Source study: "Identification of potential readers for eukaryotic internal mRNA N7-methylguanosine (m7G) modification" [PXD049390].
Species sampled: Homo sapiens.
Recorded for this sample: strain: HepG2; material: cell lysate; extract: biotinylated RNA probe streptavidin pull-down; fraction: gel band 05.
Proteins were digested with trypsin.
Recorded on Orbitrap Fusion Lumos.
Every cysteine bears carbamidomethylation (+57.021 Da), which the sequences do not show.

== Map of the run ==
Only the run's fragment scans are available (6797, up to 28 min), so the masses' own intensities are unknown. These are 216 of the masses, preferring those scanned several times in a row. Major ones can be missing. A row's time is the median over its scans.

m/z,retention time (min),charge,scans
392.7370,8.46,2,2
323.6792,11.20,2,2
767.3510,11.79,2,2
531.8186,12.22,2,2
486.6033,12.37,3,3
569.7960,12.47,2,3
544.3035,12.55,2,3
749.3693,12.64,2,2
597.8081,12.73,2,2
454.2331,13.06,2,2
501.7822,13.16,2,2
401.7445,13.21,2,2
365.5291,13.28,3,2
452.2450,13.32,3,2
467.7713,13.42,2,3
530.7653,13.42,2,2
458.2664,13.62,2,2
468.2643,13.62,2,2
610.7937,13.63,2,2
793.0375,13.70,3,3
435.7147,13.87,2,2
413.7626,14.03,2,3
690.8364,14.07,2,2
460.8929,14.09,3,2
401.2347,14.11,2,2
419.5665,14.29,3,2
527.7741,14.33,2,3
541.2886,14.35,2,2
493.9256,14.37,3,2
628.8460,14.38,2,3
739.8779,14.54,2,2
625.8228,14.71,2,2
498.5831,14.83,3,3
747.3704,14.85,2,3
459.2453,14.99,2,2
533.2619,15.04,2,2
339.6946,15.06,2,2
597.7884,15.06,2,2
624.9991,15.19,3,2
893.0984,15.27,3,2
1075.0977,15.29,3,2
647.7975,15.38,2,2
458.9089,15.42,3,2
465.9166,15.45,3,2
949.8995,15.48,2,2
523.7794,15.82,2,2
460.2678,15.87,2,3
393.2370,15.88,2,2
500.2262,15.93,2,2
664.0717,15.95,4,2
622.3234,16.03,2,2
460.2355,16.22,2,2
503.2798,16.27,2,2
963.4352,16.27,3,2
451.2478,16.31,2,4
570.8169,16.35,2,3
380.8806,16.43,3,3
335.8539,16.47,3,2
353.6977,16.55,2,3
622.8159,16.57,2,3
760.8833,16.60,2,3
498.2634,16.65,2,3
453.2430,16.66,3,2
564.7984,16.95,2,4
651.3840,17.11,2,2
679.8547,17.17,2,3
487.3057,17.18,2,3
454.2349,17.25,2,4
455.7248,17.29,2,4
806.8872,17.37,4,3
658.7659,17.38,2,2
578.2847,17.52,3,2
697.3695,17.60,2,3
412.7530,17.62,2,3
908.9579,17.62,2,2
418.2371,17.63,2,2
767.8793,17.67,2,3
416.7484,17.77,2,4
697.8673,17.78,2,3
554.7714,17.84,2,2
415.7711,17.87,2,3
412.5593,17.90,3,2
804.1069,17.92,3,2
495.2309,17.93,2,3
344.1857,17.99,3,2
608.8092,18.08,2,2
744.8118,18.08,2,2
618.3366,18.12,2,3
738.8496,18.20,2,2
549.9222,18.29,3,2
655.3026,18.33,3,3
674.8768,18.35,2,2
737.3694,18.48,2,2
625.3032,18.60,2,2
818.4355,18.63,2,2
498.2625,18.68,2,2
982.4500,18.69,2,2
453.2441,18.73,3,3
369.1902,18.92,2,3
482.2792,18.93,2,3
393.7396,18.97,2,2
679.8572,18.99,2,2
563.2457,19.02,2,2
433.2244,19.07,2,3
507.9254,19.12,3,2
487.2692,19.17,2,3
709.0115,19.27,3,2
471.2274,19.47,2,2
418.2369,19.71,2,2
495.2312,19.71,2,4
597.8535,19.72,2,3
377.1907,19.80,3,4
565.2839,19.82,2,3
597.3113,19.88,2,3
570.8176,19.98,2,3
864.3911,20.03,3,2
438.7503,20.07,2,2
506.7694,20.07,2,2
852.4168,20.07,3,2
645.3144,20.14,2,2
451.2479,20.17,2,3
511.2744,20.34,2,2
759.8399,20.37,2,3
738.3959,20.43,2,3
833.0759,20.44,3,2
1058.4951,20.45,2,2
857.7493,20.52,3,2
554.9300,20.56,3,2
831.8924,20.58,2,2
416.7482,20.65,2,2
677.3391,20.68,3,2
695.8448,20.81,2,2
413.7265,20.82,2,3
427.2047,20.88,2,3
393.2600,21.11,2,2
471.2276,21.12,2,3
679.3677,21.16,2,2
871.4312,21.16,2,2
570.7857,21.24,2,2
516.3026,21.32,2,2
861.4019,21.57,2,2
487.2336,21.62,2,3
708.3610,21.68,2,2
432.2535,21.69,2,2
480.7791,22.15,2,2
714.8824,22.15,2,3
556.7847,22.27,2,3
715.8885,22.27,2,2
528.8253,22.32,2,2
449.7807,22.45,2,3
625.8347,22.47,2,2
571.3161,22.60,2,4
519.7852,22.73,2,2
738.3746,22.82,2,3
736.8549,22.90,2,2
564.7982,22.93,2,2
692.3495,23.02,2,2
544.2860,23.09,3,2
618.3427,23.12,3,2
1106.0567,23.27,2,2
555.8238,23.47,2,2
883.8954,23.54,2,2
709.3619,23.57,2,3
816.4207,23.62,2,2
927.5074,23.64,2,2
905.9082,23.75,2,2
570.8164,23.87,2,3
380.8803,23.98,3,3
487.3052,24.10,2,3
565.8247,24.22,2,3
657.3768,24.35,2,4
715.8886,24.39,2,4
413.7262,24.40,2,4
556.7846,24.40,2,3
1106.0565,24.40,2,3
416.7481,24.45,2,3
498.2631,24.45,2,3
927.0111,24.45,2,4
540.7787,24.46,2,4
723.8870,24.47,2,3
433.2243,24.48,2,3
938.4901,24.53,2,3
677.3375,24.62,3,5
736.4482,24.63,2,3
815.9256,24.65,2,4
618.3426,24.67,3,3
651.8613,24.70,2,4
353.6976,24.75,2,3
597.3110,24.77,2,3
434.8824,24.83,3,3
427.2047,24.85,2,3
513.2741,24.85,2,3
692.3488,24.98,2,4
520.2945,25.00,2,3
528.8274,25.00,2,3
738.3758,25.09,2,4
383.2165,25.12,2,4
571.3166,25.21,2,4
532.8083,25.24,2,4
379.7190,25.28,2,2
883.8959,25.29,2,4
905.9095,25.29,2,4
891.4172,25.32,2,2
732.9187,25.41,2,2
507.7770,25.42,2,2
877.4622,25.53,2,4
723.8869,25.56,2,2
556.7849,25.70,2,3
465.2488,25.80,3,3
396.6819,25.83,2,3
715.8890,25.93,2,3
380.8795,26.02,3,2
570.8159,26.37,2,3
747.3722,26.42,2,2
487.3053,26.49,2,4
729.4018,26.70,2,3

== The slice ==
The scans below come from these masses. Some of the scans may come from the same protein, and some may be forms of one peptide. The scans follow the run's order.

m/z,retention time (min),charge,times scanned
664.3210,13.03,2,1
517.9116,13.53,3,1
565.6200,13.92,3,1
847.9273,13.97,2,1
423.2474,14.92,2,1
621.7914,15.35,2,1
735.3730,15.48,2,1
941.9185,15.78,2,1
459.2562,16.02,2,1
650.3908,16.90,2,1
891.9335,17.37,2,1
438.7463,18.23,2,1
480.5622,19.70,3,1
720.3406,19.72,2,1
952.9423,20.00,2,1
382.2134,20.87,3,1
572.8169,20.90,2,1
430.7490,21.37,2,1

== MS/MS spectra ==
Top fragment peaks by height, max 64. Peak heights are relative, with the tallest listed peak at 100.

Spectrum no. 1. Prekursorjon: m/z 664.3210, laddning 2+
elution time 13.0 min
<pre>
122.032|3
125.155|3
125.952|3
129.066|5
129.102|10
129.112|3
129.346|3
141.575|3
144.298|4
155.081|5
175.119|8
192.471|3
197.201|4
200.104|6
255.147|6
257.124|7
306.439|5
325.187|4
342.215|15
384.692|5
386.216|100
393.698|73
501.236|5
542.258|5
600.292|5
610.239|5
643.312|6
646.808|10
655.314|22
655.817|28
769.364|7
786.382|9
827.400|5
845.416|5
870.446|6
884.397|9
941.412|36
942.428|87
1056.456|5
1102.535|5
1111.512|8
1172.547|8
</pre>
Suggested sequence: GAAGLGDERDGGPR
Match probability: 0.99
Close rivals: -
Fragment annotation:
mz,ion
129.066,b2+
129.112,R immonium
155.081,int. GP
175.119,y1+
200.104,b3+
255.147,y2-NH3+
257.124,b4+
384.692,y7-H2O++
386.216,y4+
393.698,y7++
501.236,y5+
542.258,b7+
600.292,y12++
655.314,prec-H2O++
655.817,prec-NH3++
769.364,y7-NH3+
786.382,y7+
827.400,b9+
884.397,y8-NH3+
941.412,y9-NH3+
942.428,b10+
1056.456,b12+
1111.512,y11-NH3+

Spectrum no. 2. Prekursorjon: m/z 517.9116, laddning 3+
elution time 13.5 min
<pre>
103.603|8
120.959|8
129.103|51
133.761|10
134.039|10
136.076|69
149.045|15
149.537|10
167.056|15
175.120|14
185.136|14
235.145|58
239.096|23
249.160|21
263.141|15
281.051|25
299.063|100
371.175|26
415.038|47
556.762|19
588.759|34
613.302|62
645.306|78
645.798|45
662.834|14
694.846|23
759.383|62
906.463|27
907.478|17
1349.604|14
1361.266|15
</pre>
Suggested sequence: YVLSM[+15.9949]SEERHER
Match probability: 0.90
Close rivals: -
Fragment annotation:
mz,ion
136.076,Y immonium
175.120,y1+
235.145,a2+
263.141,b2+
556.762,y9-CH4SO++
588.759,y9++
613.302,y10-CH4SO++
645.306,y10++
662.834,y11-CH4SO++
694.846,y11++

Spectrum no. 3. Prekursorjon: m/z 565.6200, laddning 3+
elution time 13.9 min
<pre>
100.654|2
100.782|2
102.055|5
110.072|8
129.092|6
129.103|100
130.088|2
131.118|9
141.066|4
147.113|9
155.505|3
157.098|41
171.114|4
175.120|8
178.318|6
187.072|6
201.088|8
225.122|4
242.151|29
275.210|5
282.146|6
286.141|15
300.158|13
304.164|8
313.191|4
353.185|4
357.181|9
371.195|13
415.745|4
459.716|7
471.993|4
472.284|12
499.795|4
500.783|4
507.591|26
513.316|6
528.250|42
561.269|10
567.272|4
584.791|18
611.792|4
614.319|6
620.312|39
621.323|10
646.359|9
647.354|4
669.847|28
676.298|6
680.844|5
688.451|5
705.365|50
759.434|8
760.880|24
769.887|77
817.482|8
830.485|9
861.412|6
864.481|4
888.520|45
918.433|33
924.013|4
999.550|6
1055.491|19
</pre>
Suggested sequence: GVEAVAIHGGKDQEER
Match probability: 0.99
Close rivals: -
Fragment annotation:
mz,ion
102.055,E immonium
110.072,H immonium
129.103,a2+
157.098,b2+
171.114,int. AV
175.120,y1+
201.088,int. EA
242.151,int. AVA
282.146,int. VEA-H2O
286.141,b3+
300.158,int. VEA
304.164,y2+
357.181,b4+
371.195,int. EAVA
459.716,y8++
528.250,y9++
561.269,y4+
584.791,y10++
611.792,y11-NH3++
620.312,y11++
669.847,y12++
676.298,y5+
705.365,y13++
760.880,b15++
769.887,y14++
861.412,y7+
918.433,y8+
1055.491,y9+

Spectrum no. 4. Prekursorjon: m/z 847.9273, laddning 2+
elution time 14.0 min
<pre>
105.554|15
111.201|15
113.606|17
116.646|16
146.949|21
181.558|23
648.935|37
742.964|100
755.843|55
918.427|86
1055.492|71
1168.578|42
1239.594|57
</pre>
Suggested sequence: GVEAVAIHGGKDQEER
Match probability: 0.90
Close rivals: -
Fragment annotation:
mz,ion
918.427,y8+
1055.492,y9+
1168.578,y10+
1239.594,y11+

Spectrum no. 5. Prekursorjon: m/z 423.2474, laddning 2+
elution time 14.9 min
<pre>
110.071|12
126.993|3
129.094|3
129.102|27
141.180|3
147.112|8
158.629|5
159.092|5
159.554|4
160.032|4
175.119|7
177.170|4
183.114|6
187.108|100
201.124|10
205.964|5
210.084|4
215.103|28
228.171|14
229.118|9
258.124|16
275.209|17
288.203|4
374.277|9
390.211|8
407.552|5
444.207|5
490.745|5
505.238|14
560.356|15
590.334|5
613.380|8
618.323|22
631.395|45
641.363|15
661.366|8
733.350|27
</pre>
Suggested sequence: DVAWVKK
Match probability: 0.98
Close rivals: -
Fragment annotation:
mz,ion
129.102,y1-H2O+
147.112,y1+
159.092,W immonium
187.108,a2+
215.103,b2+
228.171,int. VK
258.124,int. AW
275.209,y2+
374.277,y3+
560.356,y4+
631.395,y5+

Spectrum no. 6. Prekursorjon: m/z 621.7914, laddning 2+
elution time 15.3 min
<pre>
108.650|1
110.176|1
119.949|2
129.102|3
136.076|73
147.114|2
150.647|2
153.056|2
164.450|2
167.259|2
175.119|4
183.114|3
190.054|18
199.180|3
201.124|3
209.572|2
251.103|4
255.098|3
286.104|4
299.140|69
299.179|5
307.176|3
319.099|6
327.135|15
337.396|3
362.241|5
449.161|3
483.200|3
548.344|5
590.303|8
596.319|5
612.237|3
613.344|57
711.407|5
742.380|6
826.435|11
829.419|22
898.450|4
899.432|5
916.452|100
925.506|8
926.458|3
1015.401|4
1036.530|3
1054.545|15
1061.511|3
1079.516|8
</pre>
Suggested sequence: YYSSEPNNLR
Match probability: 0.99
Close rivals: -
Fragment annotation:
mz,ion
136.076,Y immonium
175.119,y1+
251.103,int. YS
299.140,a2+
307.176,y5++
327.135,b2+
596.319,y5-NH3+
612.237,b5-H2O+
613.344,y5+
742.380,y6+
829.419,y7+
899.432,y8-NH3+
916.452,y8+
1061.511,y9-H2O+
1079.516,y9+

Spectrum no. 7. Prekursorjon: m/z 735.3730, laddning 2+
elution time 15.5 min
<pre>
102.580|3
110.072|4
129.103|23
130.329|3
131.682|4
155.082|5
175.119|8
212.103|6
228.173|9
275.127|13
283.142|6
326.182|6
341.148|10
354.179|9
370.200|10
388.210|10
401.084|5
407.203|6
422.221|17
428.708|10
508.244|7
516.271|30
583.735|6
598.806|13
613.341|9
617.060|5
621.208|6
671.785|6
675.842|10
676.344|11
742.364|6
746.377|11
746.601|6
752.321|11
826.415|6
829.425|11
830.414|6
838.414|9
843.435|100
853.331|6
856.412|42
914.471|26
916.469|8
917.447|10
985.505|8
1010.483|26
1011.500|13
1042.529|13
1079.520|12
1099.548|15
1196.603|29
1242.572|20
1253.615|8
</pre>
Relative to scan 6, the neutral mass is about 227.16 Da heavier. Shared peaks include scan 6's y1+, y5+, y7+, y8+ and y9+.
Suggested sequence: VKYYSSEPNNLR
Match probability: 0.90
Close rivals: -
Fragment annotation:
mz,ion
175.119,y1+
228.173,b2+
613.341,y5+
829.425,y7+
916.469,y8+
1079.520,y9+
1242.572,y10+
Probable co-eluting peptide: HHLQPENPGPGGAAPSLEQNR, charge 3, m/z 736.03; its peaks: b2+ 275.127, b3+ 388.210, b4+ 516.271, b6+ 742.364, y7+ 843.435, b7+ 856.412, y8+ 914.471, y9+ 985.505, b9+ 1010.483, y10+ 1042.529, y11+ 1099.548, y12+ 1196.603

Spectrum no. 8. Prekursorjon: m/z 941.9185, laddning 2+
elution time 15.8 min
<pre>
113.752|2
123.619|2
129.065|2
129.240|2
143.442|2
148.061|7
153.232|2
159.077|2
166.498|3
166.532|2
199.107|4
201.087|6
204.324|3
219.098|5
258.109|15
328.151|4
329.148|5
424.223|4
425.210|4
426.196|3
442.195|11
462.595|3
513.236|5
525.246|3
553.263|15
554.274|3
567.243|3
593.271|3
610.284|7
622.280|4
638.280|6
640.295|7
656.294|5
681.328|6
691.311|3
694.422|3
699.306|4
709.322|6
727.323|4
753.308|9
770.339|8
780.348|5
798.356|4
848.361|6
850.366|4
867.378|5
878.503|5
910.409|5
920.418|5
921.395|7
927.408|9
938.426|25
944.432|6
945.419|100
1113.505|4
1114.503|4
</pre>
Suggested sequence: AGEAPTENPAPPTQQ[+0.9840]SSAE
Match probability: 0.60
Close rivals: AGEAPTENPAPPTQ[+0.9840]QSSAE (prob. 0.35)
The site of the modification is ambiguous.
Fragment annotation for the leading candidate:
mz,ion
129.065,b2+
148.061,y1+
159.077,int. SA
199.107,int. PT
201.087,y2-H2O+
219.098,y2+
258.109,b3+
328.151,int. PTE
329.148,b4+
424.223,int. PPTQ
426.196,b5+
442.195,int. PTEN
553.263,int. PPTQQ[+0.9840]
610.284,int. PTENPA
638.280,b7-H2O+
640.295,int. PPTQQ[+0.9840]S
656.294,b7+
753.308,b8-NH3+
770.339,b8+
848.361,y8+
850.366,b9-NH3+
867.378,b9+
920.418,b10-H2O+
921.395,b10-NH3+
927.408,y9-H2O+
938.426,b10+
945.419,y9+
1113.505,y11+
1114.503,b12-H2O+

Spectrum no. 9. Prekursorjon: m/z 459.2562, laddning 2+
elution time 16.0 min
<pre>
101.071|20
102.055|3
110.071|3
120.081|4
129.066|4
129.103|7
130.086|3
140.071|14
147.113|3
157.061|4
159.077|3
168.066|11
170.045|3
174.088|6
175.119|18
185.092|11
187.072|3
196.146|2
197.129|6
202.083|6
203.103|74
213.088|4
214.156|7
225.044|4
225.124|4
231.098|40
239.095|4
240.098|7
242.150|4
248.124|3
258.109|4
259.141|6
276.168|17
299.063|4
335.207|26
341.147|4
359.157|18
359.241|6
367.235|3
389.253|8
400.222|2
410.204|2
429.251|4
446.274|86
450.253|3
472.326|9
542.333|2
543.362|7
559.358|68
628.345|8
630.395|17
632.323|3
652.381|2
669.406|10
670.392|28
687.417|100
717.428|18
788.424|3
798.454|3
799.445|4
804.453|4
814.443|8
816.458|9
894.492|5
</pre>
Suggested sequence: TEQLGLTR
Match probability: 0.99
Close rivals: -
Fragment annotation:
mz,ion
101.071,Q immonium
102.055,E immonium
175.119,y1+
203.103,a2+
213.088,b2-H2O+
214.156,int. QL-CO
231.098,b2+
240.098,int. EQ-H2O
242.150,int. QL
258.109,int. EQ
259.141,y2-NH3+
276.168,y2+
335.207,y6-H2O++
341.147,b3-H2O+
359.157,b3+
389.253,y3+
400.222,y7-NH3++
429.251,y4-NH3+
446.274,y4+
450.253,prec-H2O++
542.333,y5-NH3+
559.358,y5+
669.406,y6-H2O+
670.392,y6-NH3+
687.417,y6+
798.454,y7-H2O+
816.458,y7+

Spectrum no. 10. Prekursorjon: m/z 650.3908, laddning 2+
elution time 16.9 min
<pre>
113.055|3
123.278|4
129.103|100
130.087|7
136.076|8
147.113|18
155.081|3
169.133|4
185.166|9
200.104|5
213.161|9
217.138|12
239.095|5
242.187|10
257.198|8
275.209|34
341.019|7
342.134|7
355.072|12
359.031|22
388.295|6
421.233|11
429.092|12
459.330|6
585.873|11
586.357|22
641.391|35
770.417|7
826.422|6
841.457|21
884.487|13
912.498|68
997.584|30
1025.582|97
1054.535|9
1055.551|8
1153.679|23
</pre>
Suggested sequence: ERNGLSLAALKK
Match probability: 0.99
Close rivals: -
Fragment annotation:
mz,ion
129.103,y1-H2O+
130.087,y1-NH3+
147.113,y1+
242.187,int. LK
257.198,y2-H2O+
275.209,y2+
388.295,y3+
421.233,b8++
459.330,y4+
585.873,y11++
641.391,prec-H2O++
770.417,b7+
841.457,b8+
912.498,b9+
997.584,a10+
1025.582,b10+
1153.679,b11+

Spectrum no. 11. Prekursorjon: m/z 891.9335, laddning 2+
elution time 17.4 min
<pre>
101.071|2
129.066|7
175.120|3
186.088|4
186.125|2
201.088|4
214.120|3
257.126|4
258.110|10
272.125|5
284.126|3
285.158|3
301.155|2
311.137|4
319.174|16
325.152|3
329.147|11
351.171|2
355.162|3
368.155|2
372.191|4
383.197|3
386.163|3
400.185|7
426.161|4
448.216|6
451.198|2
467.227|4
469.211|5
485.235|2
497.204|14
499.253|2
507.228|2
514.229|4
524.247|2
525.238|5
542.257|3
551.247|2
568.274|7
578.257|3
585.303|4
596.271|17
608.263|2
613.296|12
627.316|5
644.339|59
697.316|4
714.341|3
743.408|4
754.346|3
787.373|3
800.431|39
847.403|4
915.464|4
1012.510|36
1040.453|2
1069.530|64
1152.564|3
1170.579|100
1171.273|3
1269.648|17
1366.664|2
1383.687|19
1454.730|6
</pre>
Suggested sequence: GAEAANVTGPDGVPVEGSR
Match probability: 0.99
Close rivals: -
Fragment annotation:
mz,ion
101.071,a2+
129.066,b2+
175.120,y1+
186.088,int. AN
186.125,int. NV-CO
201.088,int. AE
214.120,int. NV
257.126,int. AAN
258.110,b3+
272.125,int. AEA
285.158,int. ANV
311.137,b4-H2O+
319.174,y3+
329.147,b4+
372.191,a5+
383.197,int. PVEG
400.185,b5+
448.216,y4+
497.204,b6-NH3+
514.229,b6+
585.303,a7+
596.271,b7-NH3+
613.296,b7+
627.316,y6-NH3+
644.339,y6+
697.316,b8-NH3+
714.341,b8+
743.408,y7+
754.346,b9-NH3+
800.431,y8+
915.464,y9+
1012.510,y10+
1069.530,y11+
1152.564,y12-H2O+
1170.579,y12+
1269.648,y13+
1366.664,y14-NH3+
1383.687,y14+
1454.730,y15+

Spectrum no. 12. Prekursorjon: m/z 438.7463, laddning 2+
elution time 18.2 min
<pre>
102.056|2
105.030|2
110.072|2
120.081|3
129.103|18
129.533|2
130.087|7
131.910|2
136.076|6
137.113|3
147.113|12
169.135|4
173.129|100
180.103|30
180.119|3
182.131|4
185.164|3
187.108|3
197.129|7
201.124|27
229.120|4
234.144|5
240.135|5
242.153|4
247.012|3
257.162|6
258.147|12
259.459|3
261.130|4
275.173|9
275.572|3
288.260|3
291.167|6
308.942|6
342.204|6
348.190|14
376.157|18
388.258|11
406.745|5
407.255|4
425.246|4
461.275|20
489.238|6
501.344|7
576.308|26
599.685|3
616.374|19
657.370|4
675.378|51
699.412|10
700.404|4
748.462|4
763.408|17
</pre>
Suggested sequence: LM[+15.9949]DLLQK
Match probability: 0.99
Close rivals: -
Fragment annotation:
mz,ion
129.103,y1-H2O+
130.087,y1-NH3+
147.113,y1+
197.129,b2-CH4SO+
257.162,y2-H2O+
258.147,y2-NH3+
261.130,b2+
275.173,y2+
342.204,int. DLL
376.157,b3+
388.258,y3+
425.246,b4-CH4SO+
489.238,b4+
501.344,y4+
616.374,y5+
699.412,y6-CH4SO+
763.408,y6+

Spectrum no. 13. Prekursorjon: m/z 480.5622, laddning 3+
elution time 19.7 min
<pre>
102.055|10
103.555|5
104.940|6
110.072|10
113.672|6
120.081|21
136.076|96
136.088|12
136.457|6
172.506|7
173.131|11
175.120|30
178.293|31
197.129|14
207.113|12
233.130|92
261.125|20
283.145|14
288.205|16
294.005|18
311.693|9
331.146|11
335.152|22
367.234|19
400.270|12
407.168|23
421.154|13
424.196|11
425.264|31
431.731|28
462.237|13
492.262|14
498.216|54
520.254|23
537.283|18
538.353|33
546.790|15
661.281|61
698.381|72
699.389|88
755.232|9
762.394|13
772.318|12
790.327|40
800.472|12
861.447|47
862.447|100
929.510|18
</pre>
Suggested sequence: QTHGILEYYCR
Match probability: 0.99
Close rivals: -
Fragment annotation:
mz,ion
102.055,E immonium
110.072,H immonium
136.076,Y immonium
175.120,y1+
331.146,y4++
335.152,y2+
407.168,b4-NH3+
424.196,b4+
498.216,y3+
520.254,b5-NH3+
537.283,b5+
661.281,y4+
772.318,y5-H2O+
790.327,y5+

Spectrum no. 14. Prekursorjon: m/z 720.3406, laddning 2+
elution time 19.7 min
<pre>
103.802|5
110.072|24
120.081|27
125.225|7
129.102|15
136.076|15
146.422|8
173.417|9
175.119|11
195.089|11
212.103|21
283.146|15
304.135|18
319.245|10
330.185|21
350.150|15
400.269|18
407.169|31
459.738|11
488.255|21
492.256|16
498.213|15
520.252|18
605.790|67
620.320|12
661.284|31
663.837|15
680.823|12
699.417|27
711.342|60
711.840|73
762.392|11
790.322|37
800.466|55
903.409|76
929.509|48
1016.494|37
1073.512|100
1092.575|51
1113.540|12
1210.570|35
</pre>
The same neutral mass as scan 13, at another charge and at about the same time. The peaks in common include scan 13's y1+, y3+, y4+ and y5+.
Suggested sequence: QTHGILEYYCR
Match probability: 0.99
Close rivals: -
Fragment annotation:
mz,ion
110.072,H immonium
136.076,Y immonium
175.119,y1+
195.089,int. HG
212.103,b2-H2O+
350.150,b3-NH3+
407.169,b4-NH3+
498.213,y3+
520.252,b5-NH3+
605.790,y9++
661.284,y4+
711.342,prec-H2O++
711.840,prec-NH3++
762.392,b7-NH3+
790.322,y5+
903.409,y6+
1016.494,y7+
1073.512,y8+
1210.570,y9+
Probable co-eluting peptide: LSFYETGEIPRK, charge 2, m/z 720.38; its peaks: y3+ 400.269, y6+ 699.417, y7+ 800.466, y8+ 929.509, y9+ 1092.575

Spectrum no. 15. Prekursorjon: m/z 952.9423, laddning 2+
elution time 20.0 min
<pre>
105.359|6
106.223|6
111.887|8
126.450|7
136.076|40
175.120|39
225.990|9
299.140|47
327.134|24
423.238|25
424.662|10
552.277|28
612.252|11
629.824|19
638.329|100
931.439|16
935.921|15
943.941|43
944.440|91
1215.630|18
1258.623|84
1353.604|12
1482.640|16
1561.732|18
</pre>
Compared with scan 6, the neutral mass is about 662.30 Da heavier. Shared peaks include scan 6's b2+ and y1+. Shifted by that mass, divided by the ion's charge: that scan's y5++ to 638.329 (y10++ here).
Suggested sequence: YYSSEPNNLREEFTR
Match probability: 0.90
Close rivals: -
Fragment annotation:
mz,ion
136.076,Y immonium
175.120,y1+
299.140,a2+
327.134,b2+
423.238,y3+
552.277,y4+
629.824,y10-NH3++
638.329,y10++
943.941,prec-H2O++
944.440,prec-NH3++
1258.623,y10-NH3+
1353.604,b11+
1482.640,b12+
1561.732,y13-NH3+

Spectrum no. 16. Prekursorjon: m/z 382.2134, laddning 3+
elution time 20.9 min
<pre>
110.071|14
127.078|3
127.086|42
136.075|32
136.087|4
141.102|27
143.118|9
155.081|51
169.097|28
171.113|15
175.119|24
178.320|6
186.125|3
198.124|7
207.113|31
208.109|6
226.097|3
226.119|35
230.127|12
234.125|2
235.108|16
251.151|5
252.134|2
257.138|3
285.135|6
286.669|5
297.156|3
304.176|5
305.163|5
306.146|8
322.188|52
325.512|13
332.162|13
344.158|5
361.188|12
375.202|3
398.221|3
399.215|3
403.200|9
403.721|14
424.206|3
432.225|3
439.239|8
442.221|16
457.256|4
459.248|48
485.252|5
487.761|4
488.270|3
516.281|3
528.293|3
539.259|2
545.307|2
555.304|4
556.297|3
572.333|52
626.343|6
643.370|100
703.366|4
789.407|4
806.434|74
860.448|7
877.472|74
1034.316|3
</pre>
Suggested sequence: IGPAYALHFR
Match probability: 0.99
Close rivals: -
Fragment annotation:
mz,ion
110.071,H immonium
127.086,int. GP-CO
136.075,Y immonium
141.102,int. PA-CO
143.118,a2+
155.081,int. GP
169.097,int. PA
171.113,b2+
175.119,y1+
207.113,int. AY-CO
226.119,int. GPA
230.127,y3++
235.108,int. AY
251.151,int. LH
257.138,int. HF-CO
285.135,int. HF
286.669,y4++
304.176,y2-H2O+
305.163,y2-NH3+
306.146,int. AYA
322.188,y2+
325.512,y8+++
332.162,int. PAY
398.221,int. LHF
403.200,int. PAYA
403.721,y6++
439.239,y7++
442.221,y3-NH3+
459.248,y3+
485.252,int. YALH
487.761,y8++
516.281,y9++
572.333,y4+
626.343,y5-NH3+
643.370,y5+
789.407,y6-NH3+
806.434,y6+
860.448,y7-NH3+
877.472,y7+

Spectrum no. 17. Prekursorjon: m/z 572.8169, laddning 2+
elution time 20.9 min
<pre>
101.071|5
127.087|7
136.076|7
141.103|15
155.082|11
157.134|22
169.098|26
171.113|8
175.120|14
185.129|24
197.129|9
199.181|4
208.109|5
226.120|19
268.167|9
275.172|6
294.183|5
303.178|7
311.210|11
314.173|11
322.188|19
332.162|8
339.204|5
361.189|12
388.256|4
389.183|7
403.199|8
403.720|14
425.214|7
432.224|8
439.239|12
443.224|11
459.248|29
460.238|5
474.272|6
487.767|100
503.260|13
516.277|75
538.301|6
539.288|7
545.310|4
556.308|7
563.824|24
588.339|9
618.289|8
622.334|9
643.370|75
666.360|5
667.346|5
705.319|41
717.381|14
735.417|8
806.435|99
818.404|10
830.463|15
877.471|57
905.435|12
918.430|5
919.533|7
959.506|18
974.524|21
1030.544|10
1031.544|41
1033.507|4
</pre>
The same neutral mass as scan 16, at another charge and at about the same time. Shared peaks include that scan's y3+, y5+, y6+, y6++, y7+, y7++, y8++ and y9++.
Suggested sequence: IGPAYALHFR
Match probability: 0.99
Close rivals: -
Fragment annotation:
mz,ion
127.087,int. GP-CO
136.076,Y immonium
141.103,int. PA-CO
155.082,int. GP
157.134,int. AL-CO
169.098,int. PA
171.113,b2+
175.120,y1+
185.129,int. AL
226.120,int. GPA
268.167,b3+
311.210,a4+
322.188,y2+
332.162,int. PAY
339.204,b4+
389.183,int. GPAY
403.199,int. PAYA
403.720,y6++
439.239,y7++
459.248,y3+
487.767,y8++
516.277,y9++
643.370,y5+
806.435,y6+
877.471,y7+
974.524,y8+
1031.544,y9+
Probable co-eluting peptide: QISNLQQSISDAEQR, charge 3, m/z 572.96; its peaks: y2+ 303.178, y3+ 432.224, b4+ 443.224, y4+ 503.260, b5+ 556.308, y5+ 618.289, y6+ 705.319, y7+ 818.404, y8+ 905.435

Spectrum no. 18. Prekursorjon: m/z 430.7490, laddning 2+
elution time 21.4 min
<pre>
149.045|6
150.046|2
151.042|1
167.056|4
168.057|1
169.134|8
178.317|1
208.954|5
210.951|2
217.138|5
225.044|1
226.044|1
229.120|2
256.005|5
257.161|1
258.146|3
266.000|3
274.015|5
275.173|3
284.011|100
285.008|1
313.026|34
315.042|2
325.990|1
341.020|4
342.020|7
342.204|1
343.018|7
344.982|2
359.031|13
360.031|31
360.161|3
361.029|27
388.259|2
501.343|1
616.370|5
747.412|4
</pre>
Relative to scan 12, this peptide measures about 15.99 Da lighter. Shared peaks include scan 12's y2+, y3+, y4+ and y5+. Shifted by that mass: scan 12's b3+ to 360.161, y6+ to 747.412.
Suggested sequence: LMDLLQK
Match probability: 0.90
Close rivals: -
Fragment annotation:
mz,ion
217.138,a2+
257.161,y2-H2O+
258.146,y2-NH3+
275.173,y2+
360.161,b3+
388.259,y3+
501.343,y4+
616.370,y5+
747.412,y6+

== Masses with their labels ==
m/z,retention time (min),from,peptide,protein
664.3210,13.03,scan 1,GAAGLGDERDGGPR,EPB41L4B
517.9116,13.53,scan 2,YVLSM[+15.9949]SEERHER,DDX41
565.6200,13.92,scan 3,GVEAVAIHGGKDQEER,DDX41
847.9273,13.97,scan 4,GVEAVAIHGGKDQEER,DDX41
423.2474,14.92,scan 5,DVAWVKK,WDR12
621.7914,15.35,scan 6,YYSSEPNNLR,EPB41L4B
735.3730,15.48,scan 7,VKYYSSEPNNLR,EPB41L4B
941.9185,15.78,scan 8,AGEAPTENPAPPTQQ[+0.9840]SSAE (site uncertain),YBX3
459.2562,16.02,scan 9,TEQLGLTR,WDR12
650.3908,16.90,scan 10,ERNGLSLAALKK,H1-5
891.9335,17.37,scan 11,GAEAANVTGPDGVPVEGSR,YBX3
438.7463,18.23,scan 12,LM[+15.9949]DLLQK,DDX41
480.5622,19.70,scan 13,QTHGILEYYCR,DDX41
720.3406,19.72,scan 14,QTHGILEYYCR,DDX41
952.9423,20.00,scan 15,YYSSEPNNLREEFTR,EPB41L4B
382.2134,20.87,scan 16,IGPAYALHFR,EPB41L4B
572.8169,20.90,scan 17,IGPAYALHFR,EPB41L4B
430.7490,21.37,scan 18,LMDLLQK,DDX41

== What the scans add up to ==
- Scans 1, 6, 7, 15, 16 and 17: 5 peptides of Band 4.1-like protein 4B (EPB41L4B, Q9H329). These scans cover residues 25-38 and 152-178 of its 900 residues.
- Scans 2, 3, 4, 12, 13, 14 and 18: 4 peptides of Probable ATP-dependent RNA helicase DDX41 (DDX41, Q9UJV9). These scans cover residues 151-162, 272-282, 324-330 and 456-471 of its 622 residues.
- Scans 5 and 9: 2 peptides of Ribosome biogenesis protein WDR12 (WDR12, Q9GZL7). These scans cover residues 145-151 and 240-247 of its 423 residues.
- Scans 8 and 11: 2 peptides of Y-box-binding protein 3 (YBX3, P16989). These scans cover residues 151-169 and 354-372 of its 372 residues.